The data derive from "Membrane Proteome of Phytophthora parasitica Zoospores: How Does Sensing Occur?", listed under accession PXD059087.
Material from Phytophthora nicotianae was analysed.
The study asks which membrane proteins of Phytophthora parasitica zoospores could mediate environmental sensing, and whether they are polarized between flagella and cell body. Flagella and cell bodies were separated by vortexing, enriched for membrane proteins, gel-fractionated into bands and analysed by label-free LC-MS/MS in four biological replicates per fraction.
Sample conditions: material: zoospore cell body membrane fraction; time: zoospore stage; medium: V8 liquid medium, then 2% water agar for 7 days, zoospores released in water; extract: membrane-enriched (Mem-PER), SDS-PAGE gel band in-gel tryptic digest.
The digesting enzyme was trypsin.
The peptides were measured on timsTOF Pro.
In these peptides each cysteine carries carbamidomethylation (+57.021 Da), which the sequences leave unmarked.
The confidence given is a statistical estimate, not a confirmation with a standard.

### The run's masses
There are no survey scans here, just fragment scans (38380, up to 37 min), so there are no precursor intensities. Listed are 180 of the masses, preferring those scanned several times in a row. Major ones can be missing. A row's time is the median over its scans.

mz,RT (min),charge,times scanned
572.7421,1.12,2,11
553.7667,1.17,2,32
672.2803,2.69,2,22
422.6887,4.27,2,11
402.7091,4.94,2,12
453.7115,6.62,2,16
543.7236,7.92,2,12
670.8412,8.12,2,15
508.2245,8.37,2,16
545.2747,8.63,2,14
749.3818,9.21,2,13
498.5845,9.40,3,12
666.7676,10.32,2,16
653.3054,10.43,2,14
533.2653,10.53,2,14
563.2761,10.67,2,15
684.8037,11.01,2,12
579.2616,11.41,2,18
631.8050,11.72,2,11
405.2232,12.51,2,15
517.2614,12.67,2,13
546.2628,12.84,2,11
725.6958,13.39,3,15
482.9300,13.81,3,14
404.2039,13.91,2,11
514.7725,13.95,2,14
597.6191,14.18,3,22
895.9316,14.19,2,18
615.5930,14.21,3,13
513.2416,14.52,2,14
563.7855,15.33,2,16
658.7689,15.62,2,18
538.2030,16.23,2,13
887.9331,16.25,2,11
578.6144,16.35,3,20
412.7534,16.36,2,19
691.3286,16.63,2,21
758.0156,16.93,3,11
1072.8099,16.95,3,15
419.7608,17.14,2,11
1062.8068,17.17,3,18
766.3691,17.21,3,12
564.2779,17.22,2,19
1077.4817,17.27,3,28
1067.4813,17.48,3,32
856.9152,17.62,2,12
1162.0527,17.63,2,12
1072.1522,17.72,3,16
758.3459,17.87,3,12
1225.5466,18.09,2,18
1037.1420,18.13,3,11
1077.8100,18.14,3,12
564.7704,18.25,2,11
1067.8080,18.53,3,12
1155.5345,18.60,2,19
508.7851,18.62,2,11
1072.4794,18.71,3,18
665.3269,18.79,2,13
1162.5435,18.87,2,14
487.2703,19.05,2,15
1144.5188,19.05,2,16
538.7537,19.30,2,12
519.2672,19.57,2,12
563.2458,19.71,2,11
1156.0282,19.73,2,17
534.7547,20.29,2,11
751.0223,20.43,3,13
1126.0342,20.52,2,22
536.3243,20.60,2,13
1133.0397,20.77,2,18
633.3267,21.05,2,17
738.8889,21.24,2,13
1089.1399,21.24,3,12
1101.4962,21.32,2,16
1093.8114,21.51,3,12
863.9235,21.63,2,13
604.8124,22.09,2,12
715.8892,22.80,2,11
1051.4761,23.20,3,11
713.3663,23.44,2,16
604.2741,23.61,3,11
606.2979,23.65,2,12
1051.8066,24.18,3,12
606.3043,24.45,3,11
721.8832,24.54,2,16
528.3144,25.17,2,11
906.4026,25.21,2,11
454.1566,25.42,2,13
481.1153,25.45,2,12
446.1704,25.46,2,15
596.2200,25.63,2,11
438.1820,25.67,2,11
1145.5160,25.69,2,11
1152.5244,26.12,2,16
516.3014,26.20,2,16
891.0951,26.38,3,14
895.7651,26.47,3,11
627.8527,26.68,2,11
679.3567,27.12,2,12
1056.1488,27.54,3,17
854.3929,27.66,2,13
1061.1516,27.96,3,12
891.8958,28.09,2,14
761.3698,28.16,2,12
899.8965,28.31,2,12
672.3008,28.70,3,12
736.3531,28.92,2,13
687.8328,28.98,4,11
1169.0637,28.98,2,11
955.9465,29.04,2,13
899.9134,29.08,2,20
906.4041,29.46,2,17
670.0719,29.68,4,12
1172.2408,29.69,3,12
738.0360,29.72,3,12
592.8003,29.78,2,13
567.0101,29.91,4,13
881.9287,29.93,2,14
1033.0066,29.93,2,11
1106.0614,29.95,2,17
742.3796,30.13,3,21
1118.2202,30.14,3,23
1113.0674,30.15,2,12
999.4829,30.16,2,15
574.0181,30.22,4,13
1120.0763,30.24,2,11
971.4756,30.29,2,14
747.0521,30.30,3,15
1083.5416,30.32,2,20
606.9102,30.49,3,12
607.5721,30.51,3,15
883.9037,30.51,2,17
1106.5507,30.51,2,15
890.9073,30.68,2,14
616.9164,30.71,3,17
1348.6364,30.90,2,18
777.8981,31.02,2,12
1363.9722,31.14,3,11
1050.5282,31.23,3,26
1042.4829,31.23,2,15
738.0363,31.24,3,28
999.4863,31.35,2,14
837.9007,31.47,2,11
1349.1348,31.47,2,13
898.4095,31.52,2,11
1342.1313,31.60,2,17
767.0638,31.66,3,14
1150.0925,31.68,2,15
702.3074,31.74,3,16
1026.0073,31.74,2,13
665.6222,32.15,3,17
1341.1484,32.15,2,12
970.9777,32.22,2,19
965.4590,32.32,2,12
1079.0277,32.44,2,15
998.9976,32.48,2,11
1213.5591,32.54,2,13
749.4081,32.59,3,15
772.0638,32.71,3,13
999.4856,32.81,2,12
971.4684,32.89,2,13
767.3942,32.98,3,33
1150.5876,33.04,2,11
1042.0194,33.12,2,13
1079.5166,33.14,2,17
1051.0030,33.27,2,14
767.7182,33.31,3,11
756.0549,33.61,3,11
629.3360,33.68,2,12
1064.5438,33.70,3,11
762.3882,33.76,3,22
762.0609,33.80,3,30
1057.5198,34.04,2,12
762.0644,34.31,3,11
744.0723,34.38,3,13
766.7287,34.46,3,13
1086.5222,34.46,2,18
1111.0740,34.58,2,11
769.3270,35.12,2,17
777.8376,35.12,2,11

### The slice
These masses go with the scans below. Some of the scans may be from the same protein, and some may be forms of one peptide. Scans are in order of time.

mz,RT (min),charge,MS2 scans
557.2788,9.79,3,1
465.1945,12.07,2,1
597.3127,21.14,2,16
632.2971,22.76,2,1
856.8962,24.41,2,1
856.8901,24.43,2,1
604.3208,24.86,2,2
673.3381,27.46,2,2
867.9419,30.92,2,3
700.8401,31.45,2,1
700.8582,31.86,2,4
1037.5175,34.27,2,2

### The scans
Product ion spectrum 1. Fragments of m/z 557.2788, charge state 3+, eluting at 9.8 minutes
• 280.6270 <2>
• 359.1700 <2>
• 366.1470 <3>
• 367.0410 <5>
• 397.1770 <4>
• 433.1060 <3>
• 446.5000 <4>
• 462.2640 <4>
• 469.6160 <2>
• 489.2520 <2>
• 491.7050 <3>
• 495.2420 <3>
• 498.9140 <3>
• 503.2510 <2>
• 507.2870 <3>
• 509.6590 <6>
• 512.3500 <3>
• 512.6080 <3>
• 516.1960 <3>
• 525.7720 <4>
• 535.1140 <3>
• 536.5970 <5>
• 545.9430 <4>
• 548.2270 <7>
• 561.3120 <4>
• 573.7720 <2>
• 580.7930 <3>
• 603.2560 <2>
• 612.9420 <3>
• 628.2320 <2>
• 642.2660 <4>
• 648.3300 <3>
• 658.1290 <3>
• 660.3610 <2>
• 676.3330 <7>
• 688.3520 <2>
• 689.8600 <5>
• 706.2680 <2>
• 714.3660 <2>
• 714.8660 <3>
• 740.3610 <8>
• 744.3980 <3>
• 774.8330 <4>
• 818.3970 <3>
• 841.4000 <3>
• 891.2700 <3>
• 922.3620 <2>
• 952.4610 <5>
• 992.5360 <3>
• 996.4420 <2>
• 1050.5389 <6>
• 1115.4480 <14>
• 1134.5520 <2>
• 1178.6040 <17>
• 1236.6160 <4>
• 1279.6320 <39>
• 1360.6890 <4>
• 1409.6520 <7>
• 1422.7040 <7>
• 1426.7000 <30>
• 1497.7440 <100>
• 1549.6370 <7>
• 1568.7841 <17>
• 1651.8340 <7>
Fragment matches:
462.26  y_4
525.77  y_9 2+
580.79  y_10-H2O 2+
740.36  y_13-H2O 2+
1050.54  y_9
1178.60  y_10
1279.63  y_11
1422.70  b_13
1426.70  y_12
1497.74  y_13
1568.78  y_14
Best hit: TAAFTQVSQHHVDTK (fairly confident, 85%)
Source protein: Alanine--tRNA ligase (AM587_10007753, A0A0W8BYN0)

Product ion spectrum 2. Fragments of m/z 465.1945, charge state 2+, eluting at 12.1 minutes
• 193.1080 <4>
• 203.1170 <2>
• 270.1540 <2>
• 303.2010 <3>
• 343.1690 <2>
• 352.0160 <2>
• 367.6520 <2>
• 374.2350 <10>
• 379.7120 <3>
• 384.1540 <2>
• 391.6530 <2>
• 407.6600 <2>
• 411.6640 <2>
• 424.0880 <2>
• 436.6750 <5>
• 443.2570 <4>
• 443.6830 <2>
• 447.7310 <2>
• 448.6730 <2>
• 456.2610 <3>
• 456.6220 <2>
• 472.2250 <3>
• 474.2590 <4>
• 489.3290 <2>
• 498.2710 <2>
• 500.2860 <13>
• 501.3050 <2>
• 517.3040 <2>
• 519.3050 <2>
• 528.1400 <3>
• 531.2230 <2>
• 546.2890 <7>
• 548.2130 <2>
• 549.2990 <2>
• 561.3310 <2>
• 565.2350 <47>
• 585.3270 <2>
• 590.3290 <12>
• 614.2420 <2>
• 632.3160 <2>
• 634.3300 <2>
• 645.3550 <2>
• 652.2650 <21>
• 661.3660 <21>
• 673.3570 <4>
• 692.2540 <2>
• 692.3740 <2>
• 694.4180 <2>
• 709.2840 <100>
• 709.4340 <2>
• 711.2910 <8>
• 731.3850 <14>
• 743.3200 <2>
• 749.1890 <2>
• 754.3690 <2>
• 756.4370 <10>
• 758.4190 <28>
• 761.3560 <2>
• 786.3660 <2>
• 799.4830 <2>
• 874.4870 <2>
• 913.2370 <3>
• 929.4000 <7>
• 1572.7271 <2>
Fragment matches: nothing assigned
Best hit: unidentified

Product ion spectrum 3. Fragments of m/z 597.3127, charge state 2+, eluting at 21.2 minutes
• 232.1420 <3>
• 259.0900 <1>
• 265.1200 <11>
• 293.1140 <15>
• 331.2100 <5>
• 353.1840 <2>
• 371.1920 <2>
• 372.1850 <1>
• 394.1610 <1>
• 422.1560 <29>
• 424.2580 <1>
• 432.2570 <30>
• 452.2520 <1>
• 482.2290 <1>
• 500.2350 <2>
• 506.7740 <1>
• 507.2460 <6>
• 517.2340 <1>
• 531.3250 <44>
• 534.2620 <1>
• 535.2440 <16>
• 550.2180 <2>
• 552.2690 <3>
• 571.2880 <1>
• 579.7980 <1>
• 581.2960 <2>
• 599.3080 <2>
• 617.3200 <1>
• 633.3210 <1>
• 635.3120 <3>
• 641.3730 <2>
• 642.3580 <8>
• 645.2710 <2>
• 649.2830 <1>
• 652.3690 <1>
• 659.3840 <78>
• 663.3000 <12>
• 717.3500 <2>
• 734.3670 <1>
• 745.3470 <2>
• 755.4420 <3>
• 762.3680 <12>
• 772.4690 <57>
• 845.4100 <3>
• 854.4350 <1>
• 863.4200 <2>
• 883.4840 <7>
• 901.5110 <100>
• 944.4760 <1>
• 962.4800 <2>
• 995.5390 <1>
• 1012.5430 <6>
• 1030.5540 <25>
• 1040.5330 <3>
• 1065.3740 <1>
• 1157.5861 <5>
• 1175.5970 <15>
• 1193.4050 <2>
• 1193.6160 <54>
Fragment matches:
232.14  y_2
265.12  a_2
293.11  b_2
331.21  y_3
353.18  int. ELQ-H2O
371.19  int. ELQ
394.16  a_3
422.16  b_3
432.26  y_4
500.24  int. EELQ
506.77  y_9-H2O 2+
507.25  a_4
517.23  b_4-H2O
531.33  y_5
535.24  b_4
641.37  y_6-H2O
642.36  y_6-NH3
659.38  y_6
663.30  b_5
745.35  b_6-NH3
755.44  y_7-NH3
762.37  b_6
772.47  y_7
845.41  b_7-H2O
863.42  b_7
901.51  y_8
944.48  b_8-H2O
962.48  b_8
1012.54  y_9-H2O
1030.55  y_9
1193.62  precursor
Best hit: YEELQVTVGR (confident, 99%)

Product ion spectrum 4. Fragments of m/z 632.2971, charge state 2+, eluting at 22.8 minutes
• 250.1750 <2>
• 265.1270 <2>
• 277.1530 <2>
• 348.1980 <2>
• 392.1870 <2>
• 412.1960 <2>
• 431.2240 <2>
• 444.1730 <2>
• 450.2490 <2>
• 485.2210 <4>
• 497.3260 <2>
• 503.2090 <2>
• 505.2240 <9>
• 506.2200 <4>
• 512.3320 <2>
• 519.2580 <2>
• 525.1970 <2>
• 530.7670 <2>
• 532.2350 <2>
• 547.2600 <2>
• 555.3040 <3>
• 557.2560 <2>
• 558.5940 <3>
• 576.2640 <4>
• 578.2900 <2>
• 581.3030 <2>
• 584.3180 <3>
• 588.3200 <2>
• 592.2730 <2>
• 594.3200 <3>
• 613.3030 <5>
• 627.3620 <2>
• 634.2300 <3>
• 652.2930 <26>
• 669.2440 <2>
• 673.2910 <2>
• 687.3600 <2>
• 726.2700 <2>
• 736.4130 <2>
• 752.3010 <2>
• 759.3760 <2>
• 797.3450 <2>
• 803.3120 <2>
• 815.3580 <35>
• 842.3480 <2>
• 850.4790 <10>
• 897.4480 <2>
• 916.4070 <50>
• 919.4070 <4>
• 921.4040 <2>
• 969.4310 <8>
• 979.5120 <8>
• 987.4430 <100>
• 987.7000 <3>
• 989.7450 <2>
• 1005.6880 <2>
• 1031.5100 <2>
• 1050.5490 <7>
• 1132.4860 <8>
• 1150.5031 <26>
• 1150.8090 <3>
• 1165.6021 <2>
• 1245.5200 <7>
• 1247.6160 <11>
Fragment matches:
277.15  b_2
348.20  b_3
431.22  b_4-H2O
485.22  y_9-H2O 2+
505.22  y_5
652.29  y_6
759.38  b_6
797.35  y_7-H2O
815.36  y_7
916.41  y_8
969.43  y_9-H2O
987.44  y_9
1132.49  y_10-H2O
1150.50  y_10
Best hit: LYATYFGGDEK (confident, 99%)
Source protein: Alanine--tRNA ligase (AM587_10007753, A0A0W8BYN0)

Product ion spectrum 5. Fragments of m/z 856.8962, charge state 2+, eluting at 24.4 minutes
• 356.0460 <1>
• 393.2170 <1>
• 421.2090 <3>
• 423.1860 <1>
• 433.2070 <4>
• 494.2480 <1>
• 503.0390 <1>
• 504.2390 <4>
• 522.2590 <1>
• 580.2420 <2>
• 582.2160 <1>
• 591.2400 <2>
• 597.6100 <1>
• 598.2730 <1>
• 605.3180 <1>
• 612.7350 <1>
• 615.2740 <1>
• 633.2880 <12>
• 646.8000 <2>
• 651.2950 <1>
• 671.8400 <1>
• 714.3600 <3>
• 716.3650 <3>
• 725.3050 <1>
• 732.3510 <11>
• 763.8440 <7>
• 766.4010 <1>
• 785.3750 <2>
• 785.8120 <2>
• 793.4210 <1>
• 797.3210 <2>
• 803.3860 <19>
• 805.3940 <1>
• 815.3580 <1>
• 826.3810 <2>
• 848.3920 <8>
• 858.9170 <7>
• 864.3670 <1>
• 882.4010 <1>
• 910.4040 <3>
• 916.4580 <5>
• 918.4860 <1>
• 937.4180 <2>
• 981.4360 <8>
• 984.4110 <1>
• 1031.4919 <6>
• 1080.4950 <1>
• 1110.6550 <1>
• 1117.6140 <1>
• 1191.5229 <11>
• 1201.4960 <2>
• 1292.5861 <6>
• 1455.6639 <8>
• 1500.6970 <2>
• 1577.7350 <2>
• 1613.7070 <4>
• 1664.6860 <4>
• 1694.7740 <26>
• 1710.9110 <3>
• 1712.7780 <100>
Fragment matches:
393.22  a_4
421.21  b_4
423.19  int. SAYT
433.21  y_3
504.24  y_4
522.26  b_5
615.27  y_5-H2O
633.29  y_5
646.80  y_11 2+
732.35  y_6
763.84  y_13 2+
785.38  y_7-H2O
797.32  b_7
803.39  y_7
848.39  precursor-NH3 2+
882.40  a_8
910.40  b_8
916.46  y_8
981.44  b_9
1031.49  y_9
1080.50  b_10
1191.52  y_10
1292.59  y_11
1455.66  y_12
1613.71  y_14
1712.78  precursor
Best hit: VSAYTCDLAVEAEER (confident, 99%)
Source protein: Alanine--tRNA ligase (AM587_10007753, A0A0W8BYN0)

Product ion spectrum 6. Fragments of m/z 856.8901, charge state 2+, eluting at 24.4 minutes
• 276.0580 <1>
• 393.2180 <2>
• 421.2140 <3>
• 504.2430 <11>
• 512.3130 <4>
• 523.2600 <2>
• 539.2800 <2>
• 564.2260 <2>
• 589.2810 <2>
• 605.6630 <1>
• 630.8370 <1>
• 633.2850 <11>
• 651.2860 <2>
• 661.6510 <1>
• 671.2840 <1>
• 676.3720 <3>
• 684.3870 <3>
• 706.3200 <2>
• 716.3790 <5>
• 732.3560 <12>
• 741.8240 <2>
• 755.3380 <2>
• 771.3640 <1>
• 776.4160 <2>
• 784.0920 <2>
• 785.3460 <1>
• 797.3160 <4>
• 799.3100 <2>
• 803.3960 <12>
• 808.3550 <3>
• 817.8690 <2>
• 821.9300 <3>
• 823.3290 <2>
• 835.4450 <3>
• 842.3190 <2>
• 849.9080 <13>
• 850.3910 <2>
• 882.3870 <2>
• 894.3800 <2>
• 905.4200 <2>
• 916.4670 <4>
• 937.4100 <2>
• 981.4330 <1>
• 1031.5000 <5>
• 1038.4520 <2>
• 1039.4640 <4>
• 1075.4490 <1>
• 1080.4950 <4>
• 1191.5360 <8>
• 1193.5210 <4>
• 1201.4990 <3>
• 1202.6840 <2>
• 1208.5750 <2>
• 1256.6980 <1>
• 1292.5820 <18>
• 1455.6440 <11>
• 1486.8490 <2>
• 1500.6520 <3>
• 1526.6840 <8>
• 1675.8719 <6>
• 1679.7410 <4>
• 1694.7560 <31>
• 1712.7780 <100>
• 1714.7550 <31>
The same precursor as scan 5 and at about the same time. Shared peaks include that scan's y_5, y_6, y_7, y_8, y_9, y_10, y_11 and y_12.
Fragment matches:
421.21  b_4
504.24  y_4
633.29  y_5
732.36  y_6
755.34  y_13-NH3 2+
797.32  b_7
803.40  y_7
916.47  y_8
981.43  b_9
1031.50  y_9
1080.50  b_10
1191.54  y_10
1292.58  y_11
1455.64  y_12
1526.68  y_13
1712.78  precursor
Best hit: VSAYTCDLAVEAEER (confident, 99%)
Source protein: Alanine--tRNA ligase (AM587_10007753, A0A0W8BYN0)

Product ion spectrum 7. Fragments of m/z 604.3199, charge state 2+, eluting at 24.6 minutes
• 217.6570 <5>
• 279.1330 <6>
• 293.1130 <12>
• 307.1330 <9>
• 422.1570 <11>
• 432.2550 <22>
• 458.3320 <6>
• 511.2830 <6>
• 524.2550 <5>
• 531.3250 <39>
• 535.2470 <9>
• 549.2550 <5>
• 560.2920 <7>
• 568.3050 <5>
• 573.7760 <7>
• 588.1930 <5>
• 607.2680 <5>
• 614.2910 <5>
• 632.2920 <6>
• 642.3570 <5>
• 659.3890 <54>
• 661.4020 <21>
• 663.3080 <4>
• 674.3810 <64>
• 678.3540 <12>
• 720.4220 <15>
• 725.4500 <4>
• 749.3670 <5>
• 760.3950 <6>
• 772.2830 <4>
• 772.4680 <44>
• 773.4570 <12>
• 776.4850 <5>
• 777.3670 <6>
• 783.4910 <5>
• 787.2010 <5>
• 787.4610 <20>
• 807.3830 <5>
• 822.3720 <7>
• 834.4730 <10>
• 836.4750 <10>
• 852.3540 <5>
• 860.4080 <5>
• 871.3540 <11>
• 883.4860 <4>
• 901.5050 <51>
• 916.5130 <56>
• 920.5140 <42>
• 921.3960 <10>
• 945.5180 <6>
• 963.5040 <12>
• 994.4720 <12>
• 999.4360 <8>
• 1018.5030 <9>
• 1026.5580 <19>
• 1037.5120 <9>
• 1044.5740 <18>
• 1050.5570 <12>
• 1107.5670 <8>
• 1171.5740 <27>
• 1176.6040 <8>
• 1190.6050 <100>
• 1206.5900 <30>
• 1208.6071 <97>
Against scan 3, this peptide measures about 14.01 Da heavier. Recurring here: scan 3's y_4, y_5, y_6, y_7 and y_8. Moved by the same mass: scan 3's b_2 to 307.13, b_4 to 549.26, y_9 to 1044.57.
Fragment matches:
279.13  a_2
307.13  b_2
432.26  y_4
531.33  y_5
549.26  b_4
642.36  y_6-NH3
659.39  y_6
772.47  y_7
860.41  b_7-NH3
883.49  y_8-H2O
901.51  y_8
1026.56  y_9-H2O
1044.57  y_9
Best hit: YE[Methyl]ELQVTVGR (fairly confident, 90%)

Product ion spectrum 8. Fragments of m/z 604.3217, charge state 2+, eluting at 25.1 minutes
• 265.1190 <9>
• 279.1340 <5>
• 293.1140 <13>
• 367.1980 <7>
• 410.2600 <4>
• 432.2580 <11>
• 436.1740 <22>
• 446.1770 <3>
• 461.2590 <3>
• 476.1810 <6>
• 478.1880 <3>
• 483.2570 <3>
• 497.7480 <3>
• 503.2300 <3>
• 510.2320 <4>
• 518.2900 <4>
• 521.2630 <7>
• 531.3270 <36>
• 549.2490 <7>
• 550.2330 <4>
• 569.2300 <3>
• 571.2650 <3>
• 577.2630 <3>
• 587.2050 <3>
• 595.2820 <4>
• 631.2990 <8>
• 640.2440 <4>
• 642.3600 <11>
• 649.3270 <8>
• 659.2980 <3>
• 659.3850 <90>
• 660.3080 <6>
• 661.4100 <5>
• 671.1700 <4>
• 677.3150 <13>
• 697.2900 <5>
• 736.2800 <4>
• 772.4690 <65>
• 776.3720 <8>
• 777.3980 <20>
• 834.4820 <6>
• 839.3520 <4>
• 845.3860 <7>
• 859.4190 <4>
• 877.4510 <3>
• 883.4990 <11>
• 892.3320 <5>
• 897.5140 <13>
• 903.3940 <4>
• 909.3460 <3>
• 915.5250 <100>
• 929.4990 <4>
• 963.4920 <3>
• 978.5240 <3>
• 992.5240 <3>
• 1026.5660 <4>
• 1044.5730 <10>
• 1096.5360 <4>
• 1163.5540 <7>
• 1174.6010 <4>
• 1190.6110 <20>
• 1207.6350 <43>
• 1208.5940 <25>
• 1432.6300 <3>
Same precursor as scan 7 and at about the same time. A modification may sit on another residue here, which would move the fragments between the two sites. The peaks in common include scan 7's y_4, y_5, y_6, y_7 and y_9.
Fragment matches:
265.12  a_2
293.11  b_2
432.26  y_4
436.17  b_3
531.33  y_5
642.36  y_6-NH3
659.30  b_5-H2O
659.39  y_6
677.32  b_5
772.47  y_7
859.42  b_7-H2O
897.51  y_8-H2O
915.53  y_8
1026.57  y_9-H2O
1044.57  y_9
1207.64  precursor
Best hit: YEE[Methyl]LQVTVGR (fairly confident, 90%)

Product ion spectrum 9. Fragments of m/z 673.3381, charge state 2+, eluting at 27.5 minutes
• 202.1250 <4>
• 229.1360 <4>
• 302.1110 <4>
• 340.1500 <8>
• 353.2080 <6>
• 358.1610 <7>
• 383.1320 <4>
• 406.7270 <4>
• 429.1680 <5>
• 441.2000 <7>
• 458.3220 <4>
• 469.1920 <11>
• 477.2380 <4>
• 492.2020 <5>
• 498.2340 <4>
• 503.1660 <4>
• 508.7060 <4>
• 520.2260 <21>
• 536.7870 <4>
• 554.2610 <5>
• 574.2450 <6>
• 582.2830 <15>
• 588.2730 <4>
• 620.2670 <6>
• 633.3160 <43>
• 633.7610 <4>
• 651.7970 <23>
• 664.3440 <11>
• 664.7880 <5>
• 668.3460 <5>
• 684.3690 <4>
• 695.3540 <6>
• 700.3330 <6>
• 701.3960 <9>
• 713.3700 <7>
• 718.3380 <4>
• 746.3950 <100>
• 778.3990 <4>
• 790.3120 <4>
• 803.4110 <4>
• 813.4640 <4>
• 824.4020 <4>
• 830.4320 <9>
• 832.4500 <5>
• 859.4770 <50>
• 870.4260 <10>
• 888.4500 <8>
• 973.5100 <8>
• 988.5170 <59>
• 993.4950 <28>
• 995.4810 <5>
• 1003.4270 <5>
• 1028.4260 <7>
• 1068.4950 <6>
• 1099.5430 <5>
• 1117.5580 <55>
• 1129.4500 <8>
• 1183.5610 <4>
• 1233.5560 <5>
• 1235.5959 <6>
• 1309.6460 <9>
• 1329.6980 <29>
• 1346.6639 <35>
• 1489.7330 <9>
Fragment matches:
340.15  b_3-H2O
358.16  b_3
469.19  b_4-H2O
520.23  y_4
582.28  b_5-H2O
633.32  y_5
664.34  precursor-H2O 2+
695.35  b_6-H2O
713.37  b_6
746.40  y_6
859.48  y_7
988.52  y_8
1099.54  y_9-H2O
1117.56  y_9
Best hit: EVEEIILDEEK (confident, 98%)
Source protein: Alanine--tRNA ligase (AM587_10007753, A0A0W8BYN0)

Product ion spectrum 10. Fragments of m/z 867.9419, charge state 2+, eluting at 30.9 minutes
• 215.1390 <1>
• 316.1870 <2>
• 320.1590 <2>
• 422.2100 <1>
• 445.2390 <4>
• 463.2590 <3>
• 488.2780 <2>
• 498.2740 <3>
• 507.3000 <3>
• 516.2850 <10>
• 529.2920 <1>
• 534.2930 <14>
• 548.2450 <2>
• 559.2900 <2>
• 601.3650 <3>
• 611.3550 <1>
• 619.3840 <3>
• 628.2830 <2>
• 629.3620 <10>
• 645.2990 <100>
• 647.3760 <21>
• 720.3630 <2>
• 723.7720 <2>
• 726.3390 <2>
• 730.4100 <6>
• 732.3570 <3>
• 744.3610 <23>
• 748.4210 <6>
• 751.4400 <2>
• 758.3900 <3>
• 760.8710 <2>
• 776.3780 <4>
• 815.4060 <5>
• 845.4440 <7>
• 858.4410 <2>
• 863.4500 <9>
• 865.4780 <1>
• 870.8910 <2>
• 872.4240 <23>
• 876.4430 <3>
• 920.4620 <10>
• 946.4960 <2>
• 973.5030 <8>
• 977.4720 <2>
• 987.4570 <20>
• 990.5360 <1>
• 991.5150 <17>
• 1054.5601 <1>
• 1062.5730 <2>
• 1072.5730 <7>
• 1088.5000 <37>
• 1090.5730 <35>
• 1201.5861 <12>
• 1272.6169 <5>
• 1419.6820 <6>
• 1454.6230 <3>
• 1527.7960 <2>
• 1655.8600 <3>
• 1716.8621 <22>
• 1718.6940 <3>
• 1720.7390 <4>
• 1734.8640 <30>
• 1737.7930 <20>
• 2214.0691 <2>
Fragment matches:
215.14  b_2
316.19  b_3
320.16  int. TFA
445.24  b_4-H2O
463.26  b_4
516.29  b_5-H2O
534.29  b_5
548.25  y_5
619.38  a_6
629.36  b_6-H2O
645.30  y_6
647.38  b_6
726.34  y_7-H2O
730.41  b_7-H2O
744.36  y_7
748.42  b_7
760.87  y_15 2+
815.41  y_8
845.44  b_8-H2O
863.45  b_8
872.42  y_9
920.46  b_9
973.50  b_10-H2O
987.46  y_10
991.52  b_10
1072.57  b_11-H2O
1088.50  y_11
1090.57  b_11
1201.59  y_12
1272.62  y_13
1419.68  y_14
1734.86  precursor
Best hit: TLTFAITDGAVPSNDGR (confident, 99%)
Source protein: Alanine--tRNA ligase (AM587_10007753, A0A0W8BYN0)

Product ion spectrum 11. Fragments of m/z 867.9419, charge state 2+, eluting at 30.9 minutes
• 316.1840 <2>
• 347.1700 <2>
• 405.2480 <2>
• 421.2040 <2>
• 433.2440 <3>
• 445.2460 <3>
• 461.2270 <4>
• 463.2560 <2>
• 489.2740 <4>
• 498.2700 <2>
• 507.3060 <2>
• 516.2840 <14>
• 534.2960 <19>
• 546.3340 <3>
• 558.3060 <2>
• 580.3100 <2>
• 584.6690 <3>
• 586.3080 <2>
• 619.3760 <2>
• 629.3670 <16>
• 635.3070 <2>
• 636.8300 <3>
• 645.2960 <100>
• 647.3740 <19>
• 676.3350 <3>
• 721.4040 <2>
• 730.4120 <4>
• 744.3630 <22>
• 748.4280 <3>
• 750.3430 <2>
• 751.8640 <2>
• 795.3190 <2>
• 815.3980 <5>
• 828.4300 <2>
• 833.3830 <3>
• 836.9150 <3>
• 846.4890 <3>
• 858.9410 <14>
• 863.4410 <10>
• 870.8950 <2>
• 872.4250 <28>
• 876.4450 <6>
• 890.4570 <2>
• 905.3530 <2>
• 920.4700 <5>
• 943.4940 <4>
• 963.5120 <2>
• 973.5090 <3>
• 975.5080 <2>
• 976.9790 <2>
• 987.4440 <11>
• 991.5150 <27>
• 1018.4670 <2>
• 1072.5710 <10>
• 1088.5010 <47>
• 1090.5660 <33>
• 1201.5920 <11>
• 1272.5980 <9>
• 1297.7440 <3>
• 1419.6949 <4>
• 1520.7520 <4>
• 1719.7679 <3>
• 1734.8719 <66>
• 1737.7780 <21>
Same precursor as scan 10 and at about the same time. Recurring here: that scan's y_7, y_8, y_9, y_10, y_11, y_12, y_13 and y_14.
Fragment matches:
316.18  b_3
347.17  y_3
433.24  int. LTFA
445.25  b_4-H2O
463.26  b_4
516.28  b_5-H2O
534.30  b_5
629.37  b_6-H2O
645.30  y_6
647.37  b_6
730.41  b_7-H2O
744.36  y_7
748.43  b_7
751.86  y_15-H2O 2+
815.40  y_8
858.94  precursor-H2O 2+
863.44  b_8
872.43  y_9
920.47  b_9
963.51  a_10
973.51  b_10-H2O
987.44  y_10
991.52  b_10
1072.57  b_11-H2O
1088.50  y_11
1090.57  b_11
1201.59  y_12
1272.60  y_13
1419.69  y_14
1520.75  y_15
1734.87  precursor
Best hit: TLTFAITDGAVPSNDGR (confident, 99%)
Source protein: Alanine--tRNA ligase (AM587_10007753, A0A0W8BYN0)

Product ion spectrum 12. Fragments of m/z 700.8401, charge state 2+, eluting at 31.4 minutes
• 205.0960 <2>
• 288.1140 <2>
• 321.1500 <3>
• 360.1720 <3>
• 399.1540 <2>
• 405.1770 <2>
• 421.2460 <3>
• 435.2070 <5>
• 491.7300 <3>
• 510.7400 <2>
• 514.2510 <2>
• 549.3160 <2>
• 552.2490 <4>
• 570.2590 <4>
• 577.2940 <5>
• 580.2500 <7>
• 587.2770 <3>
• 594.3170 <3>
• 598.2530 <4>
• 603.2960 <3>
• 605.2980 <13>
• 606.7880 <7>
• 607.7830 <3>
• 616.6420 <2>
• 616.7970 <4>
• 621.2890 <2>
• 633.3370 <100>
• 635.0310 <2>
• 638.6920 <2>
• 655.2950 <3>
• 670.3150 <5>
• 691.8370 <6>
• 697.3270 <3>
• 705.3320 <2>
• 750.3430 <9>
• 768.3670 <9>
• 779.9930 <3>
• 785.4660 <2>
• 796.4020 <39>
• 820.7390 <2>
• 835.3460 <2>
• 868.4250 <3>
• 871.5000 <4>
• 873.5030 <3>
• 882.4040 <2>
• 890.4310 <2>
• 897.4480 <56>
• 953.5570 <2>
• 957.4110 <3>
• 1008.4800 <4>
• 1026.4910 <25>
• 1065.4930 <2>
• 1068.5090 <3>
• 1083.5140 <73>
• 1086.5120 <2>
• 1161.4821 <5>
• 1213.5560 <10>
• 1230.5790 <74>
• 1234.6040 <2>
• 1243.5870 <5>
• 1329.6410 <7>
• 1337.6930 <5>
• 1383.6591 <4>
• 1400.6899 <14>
Fragment matches:
205.10  int. FG
587.28  b_6-H2O
605.30  b_6
606.79  y_10-H2O 2+
633.34  y_5
691.84  precursor-H2O 2+
750.34  b_7-H2O
768.37  b_7
796.40  y_6
897.45  y_7
1008.48  y_8-H2O
1026.49  y_8
1065.49  y_9-H2O
1083.51  y_9
1213.56  y_10-NH3
1230.58  y_10
1329.64  y_11
1400.69  precursor
Best hit: AVFGETYPDFVR (confident, 99%)
Source protein: Alanine--tRNA ligase (AM587_10007753, A0A0W8BYN0)

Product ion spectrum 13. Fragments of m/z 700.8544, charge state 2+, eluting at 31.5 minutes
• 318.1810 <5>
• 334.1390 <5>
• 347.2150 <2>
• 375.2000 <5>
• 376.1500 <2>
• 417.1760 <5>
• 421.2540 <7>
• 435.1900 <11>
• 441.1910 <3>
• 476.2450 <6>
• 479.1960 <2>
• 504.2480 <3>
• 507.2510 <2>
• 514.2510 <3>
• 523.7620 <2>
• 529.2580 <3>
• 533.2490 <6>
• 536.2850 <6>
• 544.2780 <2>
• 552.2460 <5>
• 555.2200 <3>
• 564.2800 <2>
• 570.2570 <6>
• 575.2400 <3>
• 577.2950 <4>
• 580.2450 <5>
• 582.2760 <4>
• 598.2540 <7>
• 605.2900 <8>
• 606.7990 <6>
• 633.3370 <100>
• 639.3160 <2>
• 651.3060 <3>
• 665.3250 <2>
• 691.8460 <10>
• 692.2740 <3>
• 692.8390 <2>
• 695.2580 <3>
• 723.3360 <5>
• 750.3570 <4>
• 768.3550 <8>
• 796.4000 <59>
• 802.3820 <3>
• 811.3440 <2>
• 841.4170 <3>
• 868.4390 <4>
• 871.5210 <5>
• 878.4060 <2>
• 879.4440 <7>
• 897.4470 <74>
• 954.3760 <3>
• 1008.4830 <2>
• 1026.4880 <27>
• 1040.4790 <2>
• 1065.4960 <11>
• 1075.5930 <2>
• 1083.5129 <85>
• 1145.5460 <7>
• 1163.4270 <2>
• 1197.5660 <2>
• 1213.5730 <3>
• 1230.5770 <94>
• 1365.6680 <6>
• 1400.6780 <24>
The same precursor as scan 12 and at about the same time. The peaks in common include scan 12's b_6, b_7, y_5, y_6, y_7, y_8, y_9 and y_10.
Fragment matches:
318.18  b_3
334.14  int. FGE
375.20  b_4
376.15  int. YPD
421.25  y_3
435.19  int. FGET
504.25  b_5
533.25  y_9-H2O 2+
536.29  y_4
577.30  a_6
605.29  b_6
606.80  y_10-H2O 2+
633.34  y_5
665.33  y_11 2+
691.85  precursor-H2O 2+
750.36  b_7-H2O
768.36  b_7
796.40  y_6
879.44  y_7-H2O
897.45  y_7
1008.48  y_8-H2O
1026.49  y_8
1065.50  y_9-H2O
1083.51  y_9
1213.57  y_10-NH3
1230.58  y_10
1400.68  precursor
Best hit: AVFGETYPDFVR (fairly confident, 90%)
Source protein: Alanine--tRNA ligase (AM587_10007753, A0A0W8BYN0)

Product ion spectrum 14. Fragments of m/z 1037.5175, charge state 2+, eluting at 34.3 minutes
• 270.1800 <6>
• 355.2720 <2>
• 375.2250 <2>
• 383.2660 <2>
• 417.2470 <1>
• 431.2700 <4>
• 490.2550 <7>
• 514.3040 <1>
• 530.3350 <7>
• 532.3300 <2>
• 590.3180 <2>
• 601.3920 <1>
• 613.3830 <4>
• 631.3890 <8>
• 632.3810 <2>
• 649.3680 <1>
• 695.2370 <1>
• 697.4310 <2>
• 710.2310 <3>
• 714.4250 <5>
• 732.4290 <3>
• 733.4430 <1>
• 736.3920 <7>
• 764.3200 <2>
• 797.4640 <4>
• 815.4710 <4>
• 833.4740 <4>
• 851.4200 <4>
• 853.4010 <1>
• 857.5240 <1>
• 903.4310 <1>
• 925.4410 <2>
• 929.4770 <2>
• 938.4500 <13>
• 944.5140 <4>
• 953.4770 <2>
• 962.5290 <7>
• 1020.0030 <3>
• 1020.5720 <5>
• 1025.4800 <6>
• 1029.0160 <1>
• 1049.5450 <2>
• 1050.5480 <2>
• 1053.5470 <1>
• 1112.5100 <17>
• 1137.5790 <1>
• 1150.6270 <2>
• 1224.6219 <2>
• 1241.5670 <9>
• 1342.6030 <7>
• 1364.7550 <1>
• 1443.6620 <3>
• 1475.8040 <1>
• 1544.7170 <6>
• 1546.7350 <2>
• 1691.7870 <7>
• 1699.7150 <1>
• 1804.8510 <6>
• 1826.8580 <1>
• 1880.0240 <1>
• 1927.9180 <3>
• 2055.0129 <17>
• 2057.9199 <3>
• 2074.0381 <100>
Fragment matches:
270.18  b_3
355.27  a_4
375.23  y_3
383.27  b_4
431.27  int. VAIF
490.26  y_4
530.34  b_5
613.38  b_6-H2O
631.39  b_6
714.43  b_7-H2O
732.43  b_7
736.39  y_6
815.47  b_8-H2O
833.47  b_8
851.42  y_7
938.45  y_8
944.51  b_9-H2O
962.53  b_9
1025.48  y_9
1029.02  precursor-NH3 2+
1049.55  b_10
1050.55  b_10 13C
1112.51  y_10
1241.57  y_11
1342.60  y_12
1443.66  y_13
1544.72  y_14
1691.79  y_15
1804.85  y_16
1927.92  b_18
2074.04  precursor
Best hit: VVAIFTTTESSSDFVDEVK (confident, 99%)
Source protein: Alanine--tRNA ligase (AM587_10007753, A0A0W8BYN0)

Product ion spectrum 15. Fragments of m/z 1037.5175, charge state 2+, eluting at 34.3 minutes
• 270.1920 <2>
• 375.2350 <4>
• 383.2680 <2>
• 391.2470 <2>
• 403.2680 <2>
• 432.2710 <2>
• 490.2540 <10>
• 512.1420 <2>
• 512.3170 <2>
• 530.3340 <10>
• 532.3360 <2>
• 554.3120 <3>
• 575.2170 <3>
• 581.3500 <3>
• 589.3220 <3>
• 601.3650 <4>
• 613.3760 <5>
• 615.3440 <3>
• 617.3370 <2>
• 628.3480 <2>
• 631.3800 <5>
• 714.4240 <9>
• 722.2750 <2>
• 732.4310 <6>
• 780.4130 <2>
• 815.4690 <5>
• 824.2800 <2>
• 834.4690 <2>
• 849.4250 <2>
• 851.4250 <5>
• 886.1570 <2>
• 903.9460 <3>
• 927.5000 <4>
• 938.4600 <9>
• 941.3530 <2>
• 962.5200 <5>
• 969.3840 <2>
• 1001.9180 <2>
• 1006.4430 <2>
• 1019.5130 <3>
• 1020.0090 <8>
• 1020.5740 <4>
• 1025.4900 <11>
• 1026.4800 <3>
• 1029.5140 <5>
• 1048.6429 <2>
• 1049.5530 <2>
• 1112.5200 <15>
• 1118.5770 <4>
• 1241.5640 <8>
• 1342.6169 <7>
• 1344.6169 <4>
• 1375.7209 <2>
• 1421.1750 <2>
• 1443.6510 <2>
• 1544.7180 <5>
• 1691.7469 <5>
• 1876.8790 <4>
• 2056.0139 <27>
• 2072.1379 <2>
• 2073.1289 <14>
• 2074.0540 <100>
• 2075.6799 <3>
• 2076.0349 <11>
The same precursor as scan 14 and at about the same time. Recurring here: that scan's y_7, y_8, y_9, y_10, y_11, y_12, y_13 and y_14.
Fragment matches:
383.27  b_4
490.25  y_4
512.32  b_5-H2O
530.33  b_5
589.32  y_5
613.38  b_6-H2O
631.38  b_6
714.42  b_7-H2O
732.43  b_7
815.47  b_8-H2O
851.43  y_7
938.46  y_8
962.52  b_9
1025.49  y_9
1049.55  b_10
1112.52  y_10
1118.58  b_11-H2O
1241.56  y_11
1342.62  y_12
1443.65  y_13
1544.72  y_14
1691.75  y_15
Best hit: VVAIFTTTESSSDFVDEVK (confident, 99%)
Source protein: Alanine--tRNA ligase (AM587_10007753, A0A0W8BYN0)

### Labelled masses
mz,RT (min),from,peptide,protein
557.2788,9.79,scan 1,TAAFTQVSQHHVDTK,Alanine--tRNA ligase (A0A0W8BYN0)
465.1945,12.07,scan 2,unassigned,-
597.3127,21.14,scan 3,YEELQVTVGR,-
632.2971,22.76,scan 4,LYATYFGGDEK,Alanine--tRNA ligase (A0A0W8BYN0)
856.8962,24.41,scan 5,VSAYTCDLAVEAEER,Alanine--tRNA ligase (A0A0W8BYN0)
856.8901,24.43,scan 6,VSAYTCDLAVEAEER,Alanine--tRNA ligase (A0A0W8BYN0)
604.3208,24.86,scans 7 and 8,YEE[Methyl]LQVTVGR,-
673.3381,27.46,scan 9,EVEEIILDEEK,Alanine--tRNA ligase (A0A0W8BYN0)
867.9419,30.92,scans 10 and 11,TLTFAITDGAVPSNDGR,Alanine--tRNA ligase (A0A0W8BYN0)
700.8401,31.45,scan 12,AVFGETYPDFVR,Alanine--tRNA ligase (A0A0W8BYN0)
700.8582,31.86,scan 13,AVFGETYPDFVR,Alanine--tRNA ligase (A0A0W8BYN0)
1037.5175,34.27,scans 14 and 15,VVAIFTTTESSSDFVDEVK,Alanine--tRNA ligase (A0A0W8BYN0)

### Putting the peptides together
- Scans 1, 4, 5, 6, 9, 10, 11, 12, 13, 14 and 15: 7 peptides of Alanine--tRNA ligase (AM587_10007753, A0A0W8BYN0). These scans cover residues 171-181, 341-357, 407-417, 540-558, 720-731, 788-802 and 931-945 of its 994 residues.